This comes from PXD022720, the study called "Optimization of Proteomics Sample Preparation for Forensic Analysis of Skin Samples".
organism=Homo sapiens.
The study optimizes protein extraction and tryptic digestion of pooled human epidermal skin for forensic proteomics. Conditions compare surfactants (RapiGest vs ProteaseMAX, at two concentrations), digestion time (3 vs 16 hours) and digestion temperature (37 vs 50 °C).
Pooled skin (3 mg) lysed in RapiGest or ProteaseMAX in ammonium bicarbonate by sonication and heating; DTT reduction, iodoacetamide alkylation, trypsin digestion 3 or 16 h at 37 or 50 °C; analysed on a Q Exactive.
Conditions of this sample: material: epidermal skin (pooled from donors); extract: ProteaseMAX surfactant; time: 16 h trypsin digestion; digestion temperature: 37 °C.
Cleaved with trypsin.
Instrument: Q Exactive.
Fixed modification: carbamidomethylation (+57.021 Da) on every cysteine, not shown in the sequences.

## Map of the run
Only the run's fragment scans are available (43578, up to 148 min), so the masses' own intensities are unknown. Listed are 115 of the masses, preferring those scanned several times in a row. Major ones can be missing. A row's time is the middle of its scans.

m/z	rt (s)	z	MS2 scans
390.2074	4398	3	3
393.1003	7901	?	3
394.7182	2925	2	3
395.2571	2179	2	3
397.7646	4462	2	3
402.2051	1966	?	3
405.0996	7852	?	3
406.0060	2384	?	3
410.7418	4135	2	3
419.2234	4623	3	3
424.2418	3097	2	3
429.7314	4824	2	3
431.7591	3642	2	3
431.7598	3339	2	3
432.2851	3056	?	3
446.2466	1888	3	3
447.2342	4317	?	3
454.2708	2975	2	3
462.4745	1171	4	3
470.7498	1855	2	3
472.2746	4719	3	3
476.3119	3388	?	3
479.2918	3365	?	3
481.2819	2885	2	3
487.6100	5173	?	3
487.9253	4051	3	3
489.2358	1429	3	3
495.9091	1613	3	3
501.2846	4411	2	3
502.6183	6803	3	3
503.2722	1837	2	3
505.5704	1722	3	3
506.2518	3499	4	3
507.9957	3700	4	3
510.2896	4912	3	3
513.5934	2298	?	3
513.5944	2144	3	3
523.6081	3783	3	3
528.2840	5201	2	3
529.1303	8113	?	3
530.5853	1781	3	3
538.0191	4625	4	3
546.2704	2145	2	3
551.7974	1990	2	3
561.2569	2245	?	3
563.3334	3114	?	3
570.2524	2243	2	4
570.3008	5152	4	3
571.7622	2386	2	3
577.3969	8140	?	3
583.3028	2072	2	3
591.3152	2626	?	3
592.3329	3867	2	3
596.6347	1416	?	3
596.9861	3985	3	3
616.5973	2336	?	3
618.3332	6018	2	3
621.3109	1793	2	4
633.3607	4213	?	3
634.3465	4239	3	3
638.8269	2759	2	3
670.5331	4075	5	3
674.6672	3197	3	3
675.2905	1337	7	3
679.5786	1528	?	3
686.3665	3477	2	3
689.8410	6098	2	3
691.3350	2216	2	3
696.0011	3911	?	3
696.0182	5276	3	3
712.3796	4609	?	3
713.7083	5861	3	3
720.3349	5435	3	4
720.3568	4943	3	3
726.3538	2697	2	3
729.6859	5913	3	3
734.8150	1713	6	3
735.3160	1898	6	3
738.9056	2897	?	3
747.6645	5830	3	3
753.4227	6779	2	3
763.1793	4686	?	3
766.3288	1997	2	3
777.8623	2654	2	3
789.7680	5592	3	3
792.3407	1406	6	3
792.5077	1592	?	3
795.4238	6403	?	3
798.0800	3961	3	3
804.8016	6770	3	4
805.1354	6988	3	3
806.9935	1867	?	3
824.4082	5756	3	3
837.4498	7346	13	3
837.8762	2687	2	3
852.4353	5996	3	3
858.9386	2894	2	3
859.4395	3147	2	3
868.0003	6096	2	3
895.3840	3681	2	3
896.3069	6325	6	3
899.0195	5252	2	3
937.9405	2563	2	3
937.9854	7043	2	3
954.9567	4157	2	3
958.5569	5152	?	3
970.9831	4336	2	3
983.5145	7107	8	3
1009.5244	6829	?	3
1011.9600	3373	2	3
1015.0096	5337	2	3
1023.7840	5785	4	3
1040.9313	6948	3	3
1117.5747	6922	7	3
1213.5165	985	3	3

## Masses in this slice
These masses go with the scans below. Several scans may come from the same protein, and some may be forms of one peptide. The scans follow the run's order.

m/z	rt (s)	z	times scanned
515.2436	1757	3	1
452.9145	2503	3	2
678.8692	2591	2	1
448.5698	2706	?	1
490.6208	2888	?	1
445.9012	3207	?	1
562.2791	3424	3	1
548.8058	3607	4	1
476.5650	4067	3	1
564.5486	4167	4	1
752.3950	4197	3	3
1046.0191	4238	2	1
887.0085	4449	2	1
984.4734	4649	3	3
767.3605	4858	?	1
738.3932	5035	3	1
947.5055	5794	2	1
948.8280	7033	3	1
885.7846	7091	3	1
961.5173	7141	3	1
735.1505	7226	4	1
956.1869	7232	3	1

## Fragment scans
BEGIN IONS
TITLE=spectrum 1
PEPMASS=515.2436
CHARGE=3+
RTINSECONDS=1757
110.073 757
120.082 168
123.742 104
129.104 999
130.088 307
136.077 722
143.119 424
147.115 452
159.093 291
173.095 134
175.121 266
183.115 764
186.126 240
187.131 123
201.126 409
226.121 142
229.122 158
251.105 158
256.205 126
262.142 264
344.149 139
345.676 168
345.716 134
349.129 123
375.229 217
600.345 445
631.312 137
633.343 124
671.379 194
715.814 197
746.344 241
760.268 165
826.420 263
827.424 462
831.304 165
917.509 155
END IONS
ID: LDDYNDHAPQIDK
Certainty: near certain
Other possibilities: nothing close
Protein: Desmocollin-1 (DSC1, Q08554)
Peak assignments:
m/z 110.073: Imm-H
m/z 129.104: y1-H2O
m/z 130.088: y1-NH3
m/z 136.077: Imm-Y
m/z 147.115: y1
m/z 201.126: a2
m/z 226.121: int PQ
m/z 229.122: b2
m/z 262.142: y2
m/z 344.149: b3
m/z 375.229: y3
m/z 600.345: y5
m/z 671.379: y6
m/z 715.814: y12²⁺

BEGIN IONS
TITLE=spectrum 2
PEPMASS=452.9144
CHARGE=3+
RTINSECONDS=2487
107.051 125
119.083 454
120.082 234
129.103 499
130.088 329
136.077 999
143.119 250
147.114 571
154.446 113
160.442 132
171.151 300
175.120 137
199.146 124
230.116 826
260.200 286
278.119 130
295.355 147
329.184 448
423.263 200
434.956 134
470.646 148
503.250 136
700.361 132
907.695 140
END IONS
ID: TQVVAGTNYYIK
Certainty: near certain
Other possibilities: nothing close
Protein: Cystatin-A (CSTA, P01040)
Peak assignments:
m/z 129.103: y1-H2O
m/z 130.088: y1-NH3
m/z 136.077: Imm-Y
m/z 147.114: y1
m/z 171.151: int VV-CO
m/z 199.146: int VV
m/z 230.116: b2
m/z 260.200: y2
m/z 329.184: b3
m/z 423.263: y3

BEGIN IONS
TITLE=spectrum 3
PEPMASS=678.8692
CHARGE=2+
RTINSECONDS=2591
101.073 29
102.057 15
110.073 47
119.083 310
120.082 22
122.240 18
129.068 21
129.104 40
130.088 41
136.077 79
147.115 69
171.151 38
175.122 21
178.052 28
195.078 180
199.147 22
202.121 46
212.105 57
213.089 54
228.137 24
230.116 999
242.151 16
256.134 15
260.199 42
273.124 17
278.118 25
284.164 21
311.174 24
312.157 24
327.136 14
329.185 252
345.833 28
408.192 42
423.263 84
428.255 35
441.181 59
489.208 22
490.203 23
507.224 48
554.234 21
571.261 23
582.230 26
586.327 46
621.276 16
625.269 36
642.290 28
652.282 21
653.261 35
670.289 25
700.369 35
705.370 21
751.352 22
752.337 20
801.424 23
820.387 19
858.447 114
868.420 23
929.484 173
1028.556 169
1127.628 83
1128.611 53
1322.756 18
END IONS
The same neutral mass as scan 2, at another charge, but 2 min later. Shared peaks include that scan's b2, b3, y1, y2 and y3.
ID: TQVVAGTNYYIK
Certainty: near certain
Other possibilities: nothing close
Protein: Cystatin-A (CSTA, P01040)
Peak assignments:
m/z 101.073: Imm-Q
m/z 129.068: int AG
m/z 129.104: y1-H2O
m/z 130.088: y1-NH3
m/z 136.077: Imm-Y
m/z 147.115: y1
m/z 171.151: int VV-CO
m/z 199.147: int VV
m/z 202.121: a2
m/z 212.105: b2-H2O
m/z 213.089: b2-NH3
m/z 228.137: int QV
m/z 230.116: b2
m/z 260.199: y2
m/z 273.124: int GTN
m/z 278.118: int NY
m/z 311.174: b3-H2O
m/z 312.157: b3-NH3
m/z 327.136: int YY
m/z 329.185: b3
m/z 423.263: y3
m/z 428.255: b4
m/z 441.181: int NYY
m/z 586.327: y4
m/z 700.369: y5
m/z 801.424: y6
m/z 858.447: y7
m/z 929.484: y8
m/z 1028.556: y9
m/z 1127.628: y10

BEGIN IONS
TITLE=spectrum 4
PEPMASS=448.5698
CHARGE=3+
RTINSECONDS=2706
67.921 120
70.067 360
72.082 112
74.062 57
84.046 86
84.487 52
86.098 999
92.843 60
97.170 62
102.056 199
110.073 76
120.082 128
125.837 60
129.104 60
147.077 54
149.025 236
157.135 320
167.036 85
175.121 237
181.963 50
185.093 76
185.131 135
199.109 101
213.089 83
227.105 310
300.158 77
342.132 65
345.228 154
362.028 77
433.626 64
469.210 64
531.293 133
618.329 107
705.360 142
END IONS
ID: ALDPEISSGEGLR
Certainty: near certain
Other possibilities: nothing close
Protein: Desmocollin-1 (DSC1, Q08554)
Peak assignments:
m/z 70.067: Imm-P
m/z 84.046: Imm-E-H2O
m/z 86.098: Imm-L/I
m/z 102.056: Imm-E
m/z 157.135: a2
m/z 175.121: y1
m/z 185.093: int DP-CO
m/z 185.131: b2
m/z 199.109: int PE-CO
m/z 213.089: int DP
m/z 227.105: int PE
m/z 300.158: b3
m/z 342.132: int DPE
m/z 345.228: y3
m/z 531.293: y5
m/z 618.329: y6
m/z 705.360: y7

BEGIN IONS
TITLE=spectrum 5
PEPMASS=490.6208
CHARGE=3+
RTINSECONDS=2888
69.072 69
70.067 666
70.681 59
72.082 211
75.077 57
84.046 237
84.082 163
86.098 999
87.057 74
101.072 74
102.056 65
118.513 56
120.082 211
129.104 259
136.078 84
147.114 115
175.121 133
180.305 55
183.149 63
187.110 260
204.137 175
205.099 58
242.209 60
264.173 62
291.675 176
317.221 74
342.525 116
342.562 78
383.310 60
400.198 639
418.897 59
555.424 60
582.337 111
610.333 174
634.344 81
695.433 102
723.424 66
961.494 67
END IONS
ID: RDQPIILTSELGK
Certainty: near certain
Other possibilities: nothing close
Protein: Interleukin-36 gamma (IL36G, Q9NZH8)
Peak assignments:
m/z 70.067: Imm-P
m/z 84.046: Imm-E-H2O
m/z 84.082: Imm-K-NH3
m/z 86.098: Imm-L/I
m/z 101.072: Imm-Q
m/z 102.056: Imm-E
m/z 129.104: y1-H2O
m/z 147.114: y1
m/z 187.110: y2-NH3
m/z 204.137: y2
m/z 317.221: y3
m/z 400.198: b3
m/z 610.333: b5
m/z 634.344: y6
m/z 723.424: b6

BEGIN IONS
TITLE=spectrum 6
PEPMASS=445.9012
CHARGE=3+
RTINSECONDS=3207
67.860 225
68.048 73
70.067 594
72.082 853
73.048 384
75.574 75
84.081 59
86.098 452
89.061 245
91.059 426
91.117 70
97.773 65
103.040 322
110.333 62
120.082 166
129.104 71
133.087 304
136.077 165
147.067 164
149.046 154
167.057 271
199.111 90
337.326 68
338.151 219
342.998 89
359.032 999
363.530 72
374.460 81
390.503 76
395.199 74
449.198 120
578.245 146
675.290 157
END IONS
ID: VTIFTVPENCR
Certainty: very likely
Other possibilities: nothing close
Protein: Desmocollin-1 (DSC1, Q08554)
Peak assignments:
m/z 70.067: Imm-P
m/z 72.082: Imm-V
m/z 86.098: Imm-L/I
m/z 120.082: Imm-F
m/z 338.151: y5²⁺
m/z 449.198: y3
m/z 578.245: y4
m/z 675.290: y5

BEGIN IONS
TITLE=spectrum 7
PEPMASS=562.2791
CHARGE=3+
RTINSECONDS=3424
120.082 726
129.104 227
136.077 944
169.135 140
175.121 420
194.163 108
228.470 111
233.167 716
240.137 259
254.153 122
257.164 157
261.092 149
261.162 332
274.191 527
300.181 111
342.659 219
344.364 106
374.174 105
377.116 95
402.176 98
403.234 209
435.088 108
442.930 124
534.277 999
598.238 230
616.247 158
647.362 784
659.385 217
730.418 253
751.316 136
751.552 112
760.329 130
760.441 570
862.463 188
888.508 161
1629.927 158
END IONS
ID: EKCDTYQLIMEVR
Certainty: near certain
Other possibilities: nothing close
Protein: Desmocollin-1 (DSC1, Q08554)
Peak assignments:
m/z 136.077: Imm-Y
m/z 175.121: y1
m/z 240.137: b2-H2O
m/z 257.164: y2-NH3
m/z 261.092: int ME
m/z 274.191: y2
m/z 377.116: int CDT
m/z 403.234: y3
m/z 534.277: y4
m/z 616.247: b5-H2O
m/z 647.362: y5
m/z 760.441: y6
m/z 888.508: y7

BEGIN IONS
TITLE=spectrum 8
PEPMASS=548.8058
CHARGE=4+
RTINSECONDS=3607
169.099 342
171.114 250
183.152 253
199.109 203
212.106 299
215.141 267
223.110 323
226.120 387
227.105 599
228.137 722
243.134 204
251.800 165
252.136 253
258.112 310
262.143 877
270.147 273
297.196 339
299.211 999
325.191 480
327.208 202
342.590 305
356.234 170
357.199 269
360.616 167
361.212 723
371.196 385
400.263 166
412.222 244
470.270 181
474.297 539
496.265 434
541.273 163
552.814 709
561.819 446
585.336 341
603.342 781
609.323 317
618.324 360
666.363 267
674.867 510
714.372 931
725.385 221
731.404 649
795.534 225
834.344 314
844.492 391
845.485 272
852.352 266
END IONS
ID: IPGGLSEAKPATPEIQEIVDK
Certainty: very likely
Other possibilities: nothing close
Protein: Cystatin-A (CSTA, P01040)
Peak assignments:
m/z 169.099: int PA
m/z 171.114: int GL
m/z 183.152: a2
m/z 199.109: int TP
m/z 212.106: int PGG
m/z 227.105: int PE
m/z 228.137: int GGL
m/z 252.136: int PAT-H2O
m/z 258.112: int QE
m/z 262.143: y2
m/z 270.147: int PAT
m/z 297.196: a4
m/z 325.191: b4
m/z 357.199: y6-H2O²⁺
m/z 361.212: y3
m/z 371.196: int EIQ
m/z 412.222: int PGGLS
m/z 470.270: int QEIV
m/z 474.297: y4
m/z 552.814: b12-H2O²⁺
m/z 561.819: b12²⁺
m/z 585.336: y5-H2O
m/z 603.342: y5
m/z 674.867: b14²⁺
m/z 714.372: y6-NH3
m/z 725.385: b8
m/z 731.404: y6
m/z 844.492: y7

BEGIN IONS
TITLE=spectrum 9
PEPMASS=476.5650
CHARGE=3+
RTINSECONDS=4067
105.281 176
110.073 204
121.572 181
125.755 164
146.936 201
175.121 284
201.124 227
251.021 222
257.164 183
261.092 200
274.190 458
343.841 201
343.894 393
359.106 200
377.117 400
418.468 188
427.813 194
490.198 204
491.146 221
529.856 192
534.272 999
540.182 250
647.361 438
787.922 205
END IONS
Compared with scan 7, this peptide measures about 257.14 Da lighter. Recurring here: scan 7's y1, y2, y4 and y5.
ID: CDTYQLIMEVR
Certainty: near certain
Other possibilities: nothing close
Protein: Desmocollin-1 (DSC1, Q08554)
Peak assignments:
m/z 175.121: y1
m/z 257.164: y2-NH3
m/z 261.092: int ME
m/z 274.190: y2
m/z 359.106: b3-H2O
m/z 377.117: b3
m/z 534.272: y4
m/z 540.182: b4
m/z 647.361: y5

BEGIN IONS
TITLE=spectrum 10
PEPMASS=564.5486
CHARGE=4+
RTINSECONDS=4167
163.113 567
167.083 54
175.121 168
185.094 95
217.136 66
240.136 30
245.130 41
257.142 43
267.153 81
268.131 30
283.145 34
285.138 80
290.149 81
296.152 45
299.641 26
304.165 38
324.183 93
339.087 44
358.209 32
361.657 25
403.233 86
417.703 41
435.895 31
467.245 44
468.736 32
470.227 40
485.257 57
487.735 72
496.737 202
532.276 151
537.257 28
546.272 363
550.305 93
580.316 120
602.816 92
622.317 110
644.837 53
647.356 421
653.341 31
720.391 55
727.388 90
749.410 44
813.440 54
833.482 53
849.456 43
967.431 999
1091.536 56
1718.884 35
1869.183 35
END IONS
ID: HFSIHPDTGVITTTTPFLDR
Certainty: near certain
Other possibilities: nothing close
Protein: Desmocollin-1 (DSC1, Q08554)
Peak assignments:
m/z 175.121: y1
m/z 217.136: int PF-CO
m/z 245.130: int PF
m/z 257.142: a2
m/z 285.138: b2
m/z 290.149: y2
m/z 324.183: y5²⁺
m/z 403.233: y3
m/z 417.703: b7²⁺
m/z 435.895: b12³⁺
m/z 467.245: b4-H2O
m/z 470.227: int PDTGV
m/z 485.257: b4
m/z 487.735: b9-H2O²⁺
m/z 496.737: b9²⁺
m/z 546.272: b10²⁺
m/z 550.305: y4
m/z 602.816: b11²⁺
m/z 622.317: b5
m/z 647.356: y5
m/z 653.341: b12²⁺
m/z 849.456: y7
m/z 1091.536: b10

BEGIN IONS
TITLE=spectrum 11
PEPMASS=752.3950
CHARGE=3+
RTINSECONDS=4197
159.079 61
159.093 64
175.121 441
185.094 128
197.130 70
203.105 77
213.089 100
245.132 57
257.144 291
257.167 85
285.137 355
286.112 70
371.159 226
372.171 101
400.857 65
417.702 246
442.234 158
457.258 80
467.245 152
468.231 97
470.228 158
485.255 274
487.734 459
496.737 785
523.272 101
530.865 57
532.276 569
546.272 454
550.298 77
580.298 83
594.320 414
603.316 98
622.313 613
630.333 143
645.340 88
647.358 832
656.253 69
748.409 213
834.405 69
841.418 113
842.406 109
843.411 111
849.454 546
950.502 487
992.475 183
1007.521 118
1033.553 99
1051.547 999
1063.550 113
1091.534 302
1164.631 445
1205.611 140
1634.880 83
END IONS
Same neutral mass as scan 10, in a different charge state. Shared peaks include that scan's b7²⁺, b9²⁺, b10, b10²⁺, y1, y4, y5 and y7.
ID: HFSIHPDTGVITTTTPFLDR
Certainty: near certain
Other possibilities: nothing close
Protein: Desmocollin-1 (DSC1, Q08554)
Peak assignments:
m/z 159.079: int TG
m/z 175.121: y1
m/z 185.094: int PD-CO
m/z 203.105: int TT
m/z 213.089: int PD
m/z 245.132: int PF
m/z 257.144: a2
m/z 285.137: b2
m/z 371.159: int PDTG
m/z 372.171: b3
m/z 417.702: b7²⁺
m/z 457.258: a4
m/z 467.245: b4-H2O
m/z 468.231: b8²⁺
m/z 470.228: int PDTGV
m/z 485.255: b4
m/z 487.734: b9-H2O²⁺
m/z 496.737: b9²⁺
m/z 546.272: b10²⁺
m/z 550.298: y4
m/z 594.320: a5
m/z 622.313: b5
m/z 630.333: y5-NH3
m/z 647.358: y5
m/z 748.409: y6
m/z 834.405: b7
m/z 849.454: y7
m/z 950.502: y8
m/z 992.475: b9
m/z 1033.553: y9-H2O
m/z 1051.547: y9
m/z 1091.534: b10
m/z 1164.631: y10

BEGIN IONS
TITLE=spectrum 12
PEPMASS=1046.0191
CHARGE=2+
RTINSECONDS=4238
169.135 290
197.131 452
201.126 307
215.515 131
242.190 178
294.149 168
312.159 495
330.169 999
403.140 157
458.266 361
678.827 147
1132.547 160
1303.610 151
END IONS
ID: EVTICQNNEDFAVLKPVD
Certainty: toss-up
Other possibilities: nothing close
Protein: Desmocollin-1 (DSC1, Q08554), if the peptide is right
Peak assignments:
m/z 201.126: a2
m/z 312.159: b3-H2O
m/z 330.169: b3
m/z 403.140: int CQN
m/z 458.266: y4

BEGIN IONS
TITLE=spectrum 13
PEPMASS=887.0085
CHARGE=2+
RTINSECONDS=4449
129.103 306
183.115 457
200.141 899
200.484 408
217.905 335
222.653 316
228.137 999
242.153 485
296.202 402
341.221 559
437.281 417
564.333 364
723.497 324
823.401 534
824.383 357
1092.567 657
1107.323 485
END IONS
ID: QVILQVGVINEAQFSK
Certainty: very likely
Other possibilities: nothing close
Protein: Desmocollin-1 (DSC1, Q08554)
Peak assignments:
m/z 129.103: y1-H2O
m/z 200.141: a2
m/z 228.137: b2
m/z 341.221: b3
m/z 437.281: b4-NH3
m/z 823.401: y7
m/z 1092.567: y10

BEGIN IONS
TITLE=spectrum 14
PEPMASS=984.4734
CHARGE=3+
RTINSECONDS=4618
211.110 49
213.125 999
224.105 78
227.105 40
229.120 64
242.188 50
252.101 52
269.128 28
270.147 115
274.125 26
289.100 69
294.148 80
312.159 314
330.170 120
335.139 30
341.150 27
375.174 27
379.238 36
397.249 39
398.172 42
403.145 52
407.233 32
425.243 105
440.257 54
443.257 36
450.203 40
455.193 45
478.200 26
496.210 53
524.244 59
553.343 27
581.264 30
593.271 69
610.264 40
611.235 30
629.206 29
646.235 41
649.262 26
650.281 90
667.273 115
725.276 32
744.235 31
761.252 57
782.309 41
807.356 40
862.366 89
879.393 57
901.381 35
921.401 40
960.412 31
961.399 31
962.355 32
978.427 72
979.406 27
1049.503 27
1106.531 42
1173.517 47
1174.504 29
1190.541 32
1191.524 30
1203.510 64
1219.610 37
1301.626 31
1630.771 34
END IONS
ID: EVTICQNNEDFAVLKPVDPDGPENGPP
Certainty: very likely
Other possibilities: nothing close
Protein: Desmocollin-1 (DSC1, Q08554)
Peak assignments:
m/z 211.110: b2-H2O
m/z 213.125: y2
m/z 227.105: int PE
m/z 229.120: b2
m/z 242.188: int LK
m/z 269.128: int NGP
m/z 270.147: y3
m/z 274.125: int IC
m/z 289.100: int CQ
m/z 312.159: b3-H2O
m/z 330.170: b3
m/z 341.150: int PEN
m/z 375.174: int TIC
m/z 398.172: int GPEN
m/z 403.145: int CQN
m/z 425.243: b4-H2O
m/z 440.257: int KPVD
m/z 443.257: b4
m/z 496.210: y5-NH3
m/z 524.244: int PVDPD
m/z 581.264: int PVDPDG
m/z 650.281: y7-NH3
m/z 862.366: y9-NH3
m/z 879.393: y9
m/z 1173.517: y12-NH3
m/z 1190.541: y12
m/z 1203.510: b10

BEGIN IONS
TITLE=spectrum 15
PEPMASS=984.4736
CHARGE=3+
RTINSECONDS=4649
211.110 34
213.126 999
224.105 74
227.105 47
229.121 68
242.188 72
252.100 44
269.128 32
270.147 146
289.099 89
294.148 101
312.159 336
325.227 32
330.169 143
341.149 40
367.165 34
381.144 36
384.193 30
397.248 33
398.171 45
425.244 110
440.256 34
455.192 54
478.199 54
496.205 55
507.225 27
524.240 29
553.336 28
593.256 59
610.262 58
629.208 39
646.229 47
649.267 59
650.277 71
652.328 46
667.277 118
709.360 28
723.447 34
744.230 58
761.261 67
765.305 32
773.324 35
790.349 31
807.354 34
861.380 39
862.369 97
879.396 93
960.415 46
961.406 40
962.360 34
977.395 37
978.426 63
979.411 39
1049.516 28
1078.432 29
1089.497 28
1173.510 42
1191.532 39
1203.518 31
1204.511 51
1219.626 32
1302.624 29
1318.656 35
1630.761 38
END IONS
Same precursor as scan 14. The peaks in common include that scan's b2, b3, b10, y2, y3 and y9.
ID: EVTICQNNEDFAVLKPVDPDGPENGPP
Certainty: very likely
Other possibilities: nothing close
Protein: Desmocollin-1 (DSC1, Q08554)
Peak assignments:
m/z 211.110: b2-H2O
m/z 213.126: y2
m/z 227.105: int PE
m/z 229.121: b2
m/z 242.188: int LK
m/z 269.128: int NGP
m/z 270.147: y3
m/z 289.099: int CQ
m/z 312.159: b3-H2O
m/z 325.227: int KPV
m/z 330.169: b3
m/z 341.149: int PEN
m/z 367.165: y4-NH3
m/z 384.193: y4
m/z 398.171: int GPEN
m/z 425.244: b4-H2O
m/z 440.256: int KPVD
m/z 496.205: y5-NH3
m/z 524.240: int PVDPD
m/z 861.380: y9-H2O
m/z 862.369: y9-NH3
m/z 879.396: y9
m/z 977.395: y10-NH3
m/z 1173.510: y12-NH3
m/z 1203.518: b10
m/z 1302.624: y24-H2O²⁺

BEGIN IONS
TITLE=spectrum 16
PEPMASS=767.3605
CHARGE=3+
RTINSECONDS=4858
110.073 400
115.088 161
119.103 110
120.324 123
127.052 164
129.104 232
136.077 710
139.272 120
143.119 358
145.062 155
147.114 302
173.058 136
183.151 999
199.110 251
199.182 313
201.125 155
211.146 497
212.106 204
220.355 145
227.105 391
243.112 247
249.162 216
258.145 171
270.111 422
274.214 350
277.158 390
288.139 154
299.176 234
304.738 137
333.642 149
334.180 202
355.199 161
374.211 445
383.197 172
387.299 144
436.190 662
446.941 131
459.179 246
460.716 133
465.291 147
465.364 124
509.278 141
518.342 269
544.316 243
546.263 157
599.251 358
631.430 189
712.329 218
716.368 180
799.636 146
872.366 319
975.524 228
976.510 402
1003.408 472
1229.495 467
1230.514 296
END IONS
ID: GDPIYLGIQNPEMCLYCEK
Certainty: near certain
Other possibilities: nothing close
Protein: Interleukin-36 gamma (IL36G, Q9NZH8)
Peak assignments:
m/z 129.104: y1-H2O
m/z 136.077: Imm-Y
m/z 145.062: a2
m/z 147.114: y1
m/z 173.058: b2
m/z 258.145: y2-H2O
m/z 270.111: b3
m/z 299.176: int GIQ
m/z 334.180: int YLG
m/z 355.199: a4
m/z 374.211: int PIY
m/z 383.197: b4
m/z 436.190: y3
m/z 544.316: int PIYLG
m/z 546.263: b5
m/z 599.251: y4
m/z 712.329: y5
m/z 716.368: b7
m/z 872.366: y6
m/z 1003.408: y7
m/z 1229.495: y9

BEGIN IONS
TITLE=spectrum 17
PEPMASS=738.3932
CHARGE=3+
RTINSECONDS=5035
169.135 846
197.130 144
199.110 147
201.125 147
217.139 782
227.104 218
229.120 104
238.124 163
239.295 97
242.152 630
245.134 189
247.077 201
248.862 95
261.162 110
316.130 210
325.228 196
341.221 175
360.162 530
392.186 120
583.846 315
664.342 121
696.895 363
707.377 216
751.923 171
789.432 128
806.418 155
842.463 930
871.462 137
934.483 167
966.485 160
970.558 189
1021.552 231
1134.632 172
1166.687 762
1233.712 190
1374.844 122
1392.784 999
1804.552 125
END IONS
ID: IMDLYGQPEPVKPFLFYR
Certainty: very likely
Other possibilities: nothing close
Protein: Interleukin-36 gamma (IL36G, Q9NZH8)
Peak assignments:
m/z 169.135: int PV-CO
m/z 197.130: int PV
m/z 199.110: int PE-CO
m/z 201.125: int DL-CO
m/z 217.139: a2
m/z 227.104: int PE
m/z 229.120: int DL
m/z 245.134: b2
m/z 247.077: int MD
m/z 261.162: int FL
m/z 325.228: int PVK
m/z 360.162: b3
m/z 392.186: int DLY
m/z 583.846: y9²⁺
m/z 696.895: y11²⁺
m/z 751.923: y12-H2O²⁺
m/z 789.432: y13²⁺
m/z 842.463: y6
m/z 970.558: y7
m/z 1166.687: y9
m/z 1392.784: y11

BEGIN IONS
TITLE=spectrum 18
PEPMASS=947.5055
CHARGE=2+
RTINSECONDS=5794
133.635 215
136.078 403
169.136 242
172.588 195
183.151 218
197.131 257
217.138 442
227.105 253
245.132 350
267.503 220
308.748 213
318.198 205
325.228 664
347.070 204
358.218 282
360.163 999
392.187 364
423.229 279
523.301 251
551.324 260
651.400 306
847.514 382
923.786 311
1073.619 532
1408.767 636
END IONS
Compared with scan 17, the neutral mass is about 319.16 Da lighter. The peaks in common include that scan's b2 and b3. Moved by the same mass: that scan's y6 to 523.301 (y4 here), y7 to 651.400 (y5 here), y9 to 847.514 (y7 here), y11 to 1073.619 (y9 here).
ID: IMDLYGQPEPVKPFLF
Certainty: very likely
Other possibilities: nothing close
Protein: Interleukin-36 gamma (IL36G, Q9NZH8)
Peak assignments:
m/z 136.078: Imm-Y
m/z 217.138: a2
m/z 245.132: b2
m/z 325.228: int PVK
m/z 358.218: int PFL
m/z 360.163: b3
m/z 392.187: int DLY
m/z 423.229: int PEPV
m/z 523.301: y4
m/z 551.324: int PEPVK
m/z 651.400: y5
m/z 847.514: y7
m/z 1073.619: y9

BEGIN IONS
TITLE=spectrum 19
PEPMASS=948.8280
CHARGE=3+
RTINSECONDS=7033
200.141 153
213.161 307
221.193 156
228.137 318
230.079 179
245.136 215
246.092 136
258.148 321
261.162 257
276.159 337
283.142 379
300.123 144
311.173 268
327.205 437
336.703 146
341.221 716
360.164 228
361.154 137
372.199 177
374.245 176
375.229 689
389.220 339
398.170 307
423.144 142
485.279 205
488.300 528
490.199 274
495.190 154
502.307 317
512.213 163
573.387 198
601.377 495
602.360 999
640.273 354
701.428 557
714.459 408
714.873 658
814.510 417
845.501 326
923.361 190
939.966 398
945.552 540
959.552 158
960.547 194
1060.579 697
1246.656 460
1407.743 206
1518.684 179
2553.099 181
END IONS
ID: LVQFLLMNPANDGGQWDMLVNIVEK
Certainty: near certain
Other possibilities: nothing close
Protein: Bleomycin hydrolase (BLMH, Q13867)
Peak assignments:
m/z 200.141: int VQ-CO
m/z 213.161: b2
m/z 228.137: int VQ
m/z 230.079: int ND
m/z 245.136: int LM
m/z 246.092: int MN
m/z 258.148: y2-H2O
m/z 261.162: int FL
m/z 276.159: y2
m/z 283.142: int NPA
m/z 327.205: int LVN
m/z 341.221: b3
m/z 360.164: int DML
m/z 374.245: int FLL
m/z 375.229: y3
m/z 389.220: int QFL
m/z 398.170: int PAND
m/z 488.300: b4
m/z 502.307: int QFLL
m/z 512.213: int PANDGG
m/z 601.377: b5
m/z 602.360: y5
m/z 701.428: y6
m/z 714.459: b6
m/z 814.510: y7
m/z 845.501: b7
m/z 945.552: y8
m/z 959.552: b8
m/z 1060.579: y9
m/z 1246.656: y10

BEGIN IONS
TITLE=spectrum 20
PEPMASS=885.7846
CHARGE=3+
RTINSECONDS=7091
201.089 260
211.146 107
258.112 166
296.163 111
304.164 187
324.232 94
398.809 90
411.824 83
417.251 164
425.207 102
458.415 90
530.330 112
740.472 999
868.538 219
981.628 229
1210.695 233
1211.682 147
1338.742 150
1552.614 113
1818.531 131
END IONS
ID: DGYM(+15.99)PRQYSLQNWEARLLLER selected as M+1
Certainty: toss-up
Other possibilities: nothing close
Protein: Glutathione synthetase (GSS, P48637), if the peptide is right
Peak assignments:
m/z 304.164: y2
m/z 417.251: y3
m/z 530.330: y4

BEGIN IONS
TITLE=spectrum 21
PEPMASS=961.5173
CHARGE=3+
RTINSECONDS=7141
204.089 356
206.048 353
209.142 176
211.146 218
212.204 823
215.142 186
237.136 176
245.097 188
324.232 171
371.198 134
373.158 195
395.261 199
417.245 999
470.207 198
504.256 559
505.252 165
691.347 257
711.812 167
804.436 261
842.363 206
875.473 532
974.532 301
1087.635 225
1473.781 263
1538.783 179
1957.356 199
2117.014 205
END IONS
ID: HVPEEVLAVLEQEPIILPAWDPM(+15.99)GAL
Certainty: very likely
Other possibilities: nothing close
Protein: Bleomycin hydrolase (BLMH, Q13867)
Peak assignments:
m/z 209.142: a2
m/z 237.136: b2
m/z 324.232: int PII
m/z 371.198: int LEQ
m/z 373.158: int AWD
m/z 470.207: int PAWD
m/z 504.256: y5
m/z 691.347: b6
m/z 804.436: b7
m/z 875.473: b8
m/z 974.532: b9
m/z 1087.635: b10
m/z 1473.781: b13
m/z 1538.783: y14

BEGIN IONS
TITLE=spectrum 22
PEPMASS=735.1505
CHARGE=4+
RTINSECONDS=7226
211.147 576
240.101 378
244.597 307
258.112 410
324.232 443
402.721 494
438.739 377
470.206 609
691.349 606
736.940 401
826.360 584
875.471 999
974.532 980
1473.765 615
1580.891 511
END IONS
Relative to scan 21, this peptide measures about 55.04 Da heavier. Shared peaks include scan 21's b6, b8, b9 and b13.
ID: HVPEEVLAVLEQEPIILPAWDPMGALA
Certainty: toss-up
Other possibilities: nothing close
Protein: Bleomycin hydrolase (BLMH, Q13867), if the peptide is right
Peak assignments:
m/z 211.147: int PI
m/z 240.101: int EQ-H2O
m/z 258.112: int EQ
m/z 324.232: int PII
m/z 402.721: b7²⁺
m/z 470.206: int PAWD
m/z 691.349: b6
m/z 875.471: b8
m/z 974.532: b9
m/z 1473.765: b13

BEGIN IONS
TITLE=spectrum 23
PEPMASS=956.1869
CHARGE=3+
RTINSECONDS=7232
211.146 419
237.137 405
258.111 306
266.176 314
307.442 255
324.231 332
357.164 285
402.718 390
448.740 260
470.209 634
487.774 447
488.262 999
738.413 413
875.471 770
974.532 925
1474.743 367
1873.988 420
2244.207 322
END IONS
Compared with scan 21, this peptide measures about 15.99 Da lighter. Shared peaks include scan 21's b2, b8 and b9. Shifted by that mass: that scan's y5 to 488.262.
ID: HVPEEVLAVLEQEPIILPAWDPMGAL
Certainty: toss-up
Other possibilities: nothing close
Protein: Bleomycin hydrolase (BLMH, Q13867), if the peptide is right
Peak assignments:
m/z 211.146: int PI
m/z 237.137: b2
m/z 258.111: int EQ
m/z 324.231: int PII
m/z 357.164: int PMGA
m/z 402.718: b7²⁺
m/z 470.209: int PAWD
m/z 487.774: b9²⁺
m/z 488.262: y5
m/z 875.471: b8
m/z 974.532: b9

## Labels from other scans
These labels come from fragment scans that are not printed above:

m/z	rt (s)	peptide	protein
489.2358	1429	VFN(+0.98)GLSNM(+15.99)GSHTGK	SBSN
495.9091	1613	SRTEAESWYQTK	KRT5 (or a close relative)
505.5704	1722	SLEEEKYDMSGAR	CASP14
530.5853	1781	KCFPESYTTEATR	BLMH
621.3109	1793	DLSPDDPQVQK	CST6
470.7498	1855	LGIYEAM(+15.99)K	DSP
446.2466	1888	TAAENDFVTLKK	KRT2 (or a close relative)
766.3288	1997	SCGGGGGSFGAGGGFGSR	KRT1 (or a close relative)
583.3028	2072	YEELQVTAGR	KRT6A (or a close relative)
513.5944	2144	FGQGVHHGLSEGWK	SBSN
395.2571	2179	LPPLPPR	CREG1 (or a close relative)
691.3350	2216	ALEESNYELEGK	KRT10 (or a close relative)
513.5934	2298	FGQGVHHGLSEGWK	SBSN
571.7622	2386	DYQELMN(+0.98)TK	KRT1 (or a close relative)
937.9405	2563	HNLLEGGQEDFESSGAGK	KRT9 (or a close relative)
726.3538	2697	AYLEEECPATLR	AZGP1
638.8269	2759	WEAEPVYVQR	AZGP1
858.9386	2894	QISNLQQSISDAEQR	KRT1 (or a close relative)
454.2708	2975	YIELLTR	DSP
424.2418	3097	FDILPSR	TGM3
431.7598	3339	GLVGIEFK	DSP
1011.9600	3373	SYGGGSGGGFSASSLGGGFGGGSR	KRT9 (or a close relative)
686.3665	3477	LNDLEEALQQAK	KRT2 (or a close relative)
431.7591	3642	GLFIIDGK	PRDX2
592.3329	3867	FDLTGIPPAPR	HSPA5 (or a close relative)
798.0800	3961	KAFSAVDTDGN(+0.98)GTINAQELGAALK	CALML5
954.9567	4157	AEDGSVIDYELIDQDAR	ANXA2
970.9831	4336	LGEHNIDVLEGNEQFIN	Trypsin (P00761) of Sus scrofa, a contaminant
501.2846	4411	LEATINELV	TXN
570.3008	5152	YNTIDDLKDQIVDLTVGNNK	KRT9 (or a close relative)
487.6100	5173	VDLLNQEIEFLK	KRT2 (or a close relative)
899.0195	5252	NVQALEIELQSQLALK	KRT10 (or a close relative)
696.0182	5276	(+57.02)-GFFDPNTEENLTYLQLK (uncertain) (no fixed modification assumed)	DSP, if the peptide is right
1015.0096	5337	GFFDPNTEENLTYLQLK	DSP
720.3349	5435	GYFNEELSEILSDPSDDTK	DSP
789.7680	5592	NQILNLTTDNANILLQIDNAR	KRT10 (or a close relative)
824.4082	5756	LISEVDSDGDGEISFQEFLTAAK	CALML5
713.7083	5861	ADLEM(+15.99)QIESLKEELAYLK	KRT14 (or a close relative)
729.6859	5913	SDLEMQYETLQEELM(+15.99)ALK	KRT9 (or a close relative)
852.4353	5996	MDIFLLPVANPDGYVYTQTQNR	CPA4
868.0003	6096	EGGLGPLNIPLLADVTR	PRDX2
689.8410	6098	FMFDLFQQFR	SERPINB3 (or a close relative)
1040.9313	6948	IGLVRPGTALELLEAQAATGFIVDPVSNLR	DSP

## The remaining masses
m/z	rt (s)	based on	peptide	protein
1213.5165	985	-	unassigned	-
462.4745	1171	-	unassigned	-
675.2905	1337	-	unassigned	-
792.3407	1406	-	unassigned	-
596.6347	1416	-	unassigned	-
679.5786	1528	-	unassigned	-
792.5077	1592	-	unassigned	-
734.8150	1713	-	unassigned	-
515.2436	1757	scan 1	LDDYNDHAPQIDK	DSC1
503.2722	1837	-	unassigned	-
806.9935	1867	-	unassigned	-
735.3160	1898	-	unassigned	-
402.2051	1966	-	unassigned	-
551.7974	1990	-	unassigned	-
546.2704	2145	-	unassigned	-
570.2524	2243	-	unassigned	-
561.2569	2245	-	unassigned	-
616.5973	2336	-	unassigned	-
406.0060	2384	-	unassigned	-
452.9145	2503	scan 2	TQVVAGTNYYIK	CSTA
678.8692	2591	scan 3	TQVVAGTNYYIK	CSTA
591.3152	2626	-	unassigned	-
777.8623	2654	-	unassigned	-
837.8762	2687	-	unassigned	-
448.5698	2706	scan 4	ALDPEISSGEGLR	DSC1
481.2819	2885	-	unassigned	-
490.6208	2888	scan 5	RDQPIILTSELGK	IL36G
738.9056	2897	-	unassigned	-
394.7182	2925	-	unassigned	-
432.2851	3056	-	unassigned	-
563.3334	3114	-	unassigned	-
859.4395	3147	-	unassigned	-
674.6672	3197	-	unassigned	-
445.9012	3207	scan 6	VTIFTVPENCR	DSC1
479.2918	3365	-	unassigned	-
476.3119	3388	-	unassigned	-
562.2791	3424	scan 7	EKCDTYQLIMEVR	DSC1
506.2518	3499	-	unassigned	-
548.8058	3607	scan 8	IPGGLSEAKPATPEIQEIVDK	CSTA
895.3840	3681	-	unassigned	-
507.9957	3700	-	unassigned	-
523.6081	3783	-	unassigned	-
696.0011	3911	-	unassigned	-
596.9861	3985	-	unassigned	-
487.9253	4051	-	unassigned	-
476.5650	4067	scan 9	CDTYQLIMEVR	DSC1
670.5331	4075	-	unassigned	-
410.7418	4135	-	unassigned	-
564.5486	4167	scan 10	HFSIHPDTGVITTTTPFLDR	DSC1
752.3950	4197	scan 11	HFSIHPDTGVITTTTPFLDR	DSC1
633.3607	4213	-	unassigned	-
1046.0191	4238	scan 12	EVTICQNNEDFAVLKPVD (uncertain)	DSC1, if the peptide is right
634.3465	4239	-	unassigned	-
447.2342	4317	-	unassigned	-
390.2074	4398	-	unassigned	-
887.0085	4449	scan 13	QVILQVGVINEAQFSK	DSC1
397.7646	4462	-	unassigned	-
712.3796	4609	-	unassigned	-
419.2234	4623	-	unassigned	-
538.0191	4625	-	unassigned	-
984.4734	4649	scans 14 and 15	EVTICQNNEDFAVLKPVDPDGPENGPP	DSC1
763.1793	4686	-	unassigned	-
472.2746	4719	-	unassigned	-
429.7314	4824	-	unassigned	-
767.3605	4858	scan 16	GDPIYLGIQNPEMCLYCEK	IL36G
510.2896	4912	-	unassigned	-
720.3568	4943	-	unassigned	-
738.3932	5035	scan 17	IMDLYGQPEPVKPFLFYR	IL36G
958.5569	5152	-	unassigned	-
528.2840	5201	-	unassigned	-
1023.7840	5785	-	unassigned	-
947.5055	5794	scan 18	IMDLYGQPEPVKPFLF	IL36G
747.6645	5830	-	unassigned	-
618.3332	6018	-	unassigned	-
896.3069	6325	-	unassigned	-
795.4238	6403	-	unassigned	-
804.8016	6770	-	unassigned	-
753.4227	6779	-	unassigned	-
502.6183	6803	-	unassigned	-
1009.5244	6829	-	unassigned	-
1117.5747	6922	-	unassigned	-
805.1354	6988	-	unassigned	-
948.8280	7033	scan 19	LVQFLLMNPANDGGQWDMLVNIVEK	BLMH
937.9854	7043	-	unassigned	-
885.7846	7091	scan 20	DGYM(+15.99)PRQYSLQNWEARLLLER selected as M+1 (uncertain)	GSS, if the peptide is right
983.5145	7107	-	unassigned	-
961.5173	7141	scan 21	HVPEEVLAVLEQEPIILPAWDPM(+15.99)GAL	BLMH
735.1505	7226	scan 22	HVPEEVLAVLEQEPIILPAWDPMGALA (uncertain)	BLMH, if the peptide is right
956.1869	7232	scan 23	HVPEEVLAVLEQEPIILPAWDPMGAL (uncertain)	BLMH, if the peptide is right
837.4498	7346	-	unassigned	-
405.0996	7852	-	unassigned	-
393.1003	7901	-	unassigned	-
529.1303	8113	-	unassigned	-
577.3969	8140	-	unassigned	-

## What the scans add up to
- Scans 1, 4, 6, 7, 9, 10, 11, 13, 14 and 15: 8 peptides of Desmocollin-1 (DSC1, Q08554). These scans cover residues 246-256, 293-325, 429-444, 495-507 and 567-606 of its 894 residues. Scan 12 may belong here too.
- Scans 2, 3 and 8: 2 peptides of Cystatin-A (CSTA, P01040). These scans cover residues 2-22 and 45-56 of its 98 residues.
- Scans 5, 16, 17 and 18: 4 peptides of Interleukin-36 gamma (IL36G, Q9NZH8). These scans cover residues 72-90, 104-121 and 145-157 of its 169 residues.
- Scans 19 and 21: 2 peptides of Bleomycin hydrolase (BLMH, Q13867). These scans cover residues 132-156 and 428-453 of its 455 residues. Scans 22 and 23 may belong here too.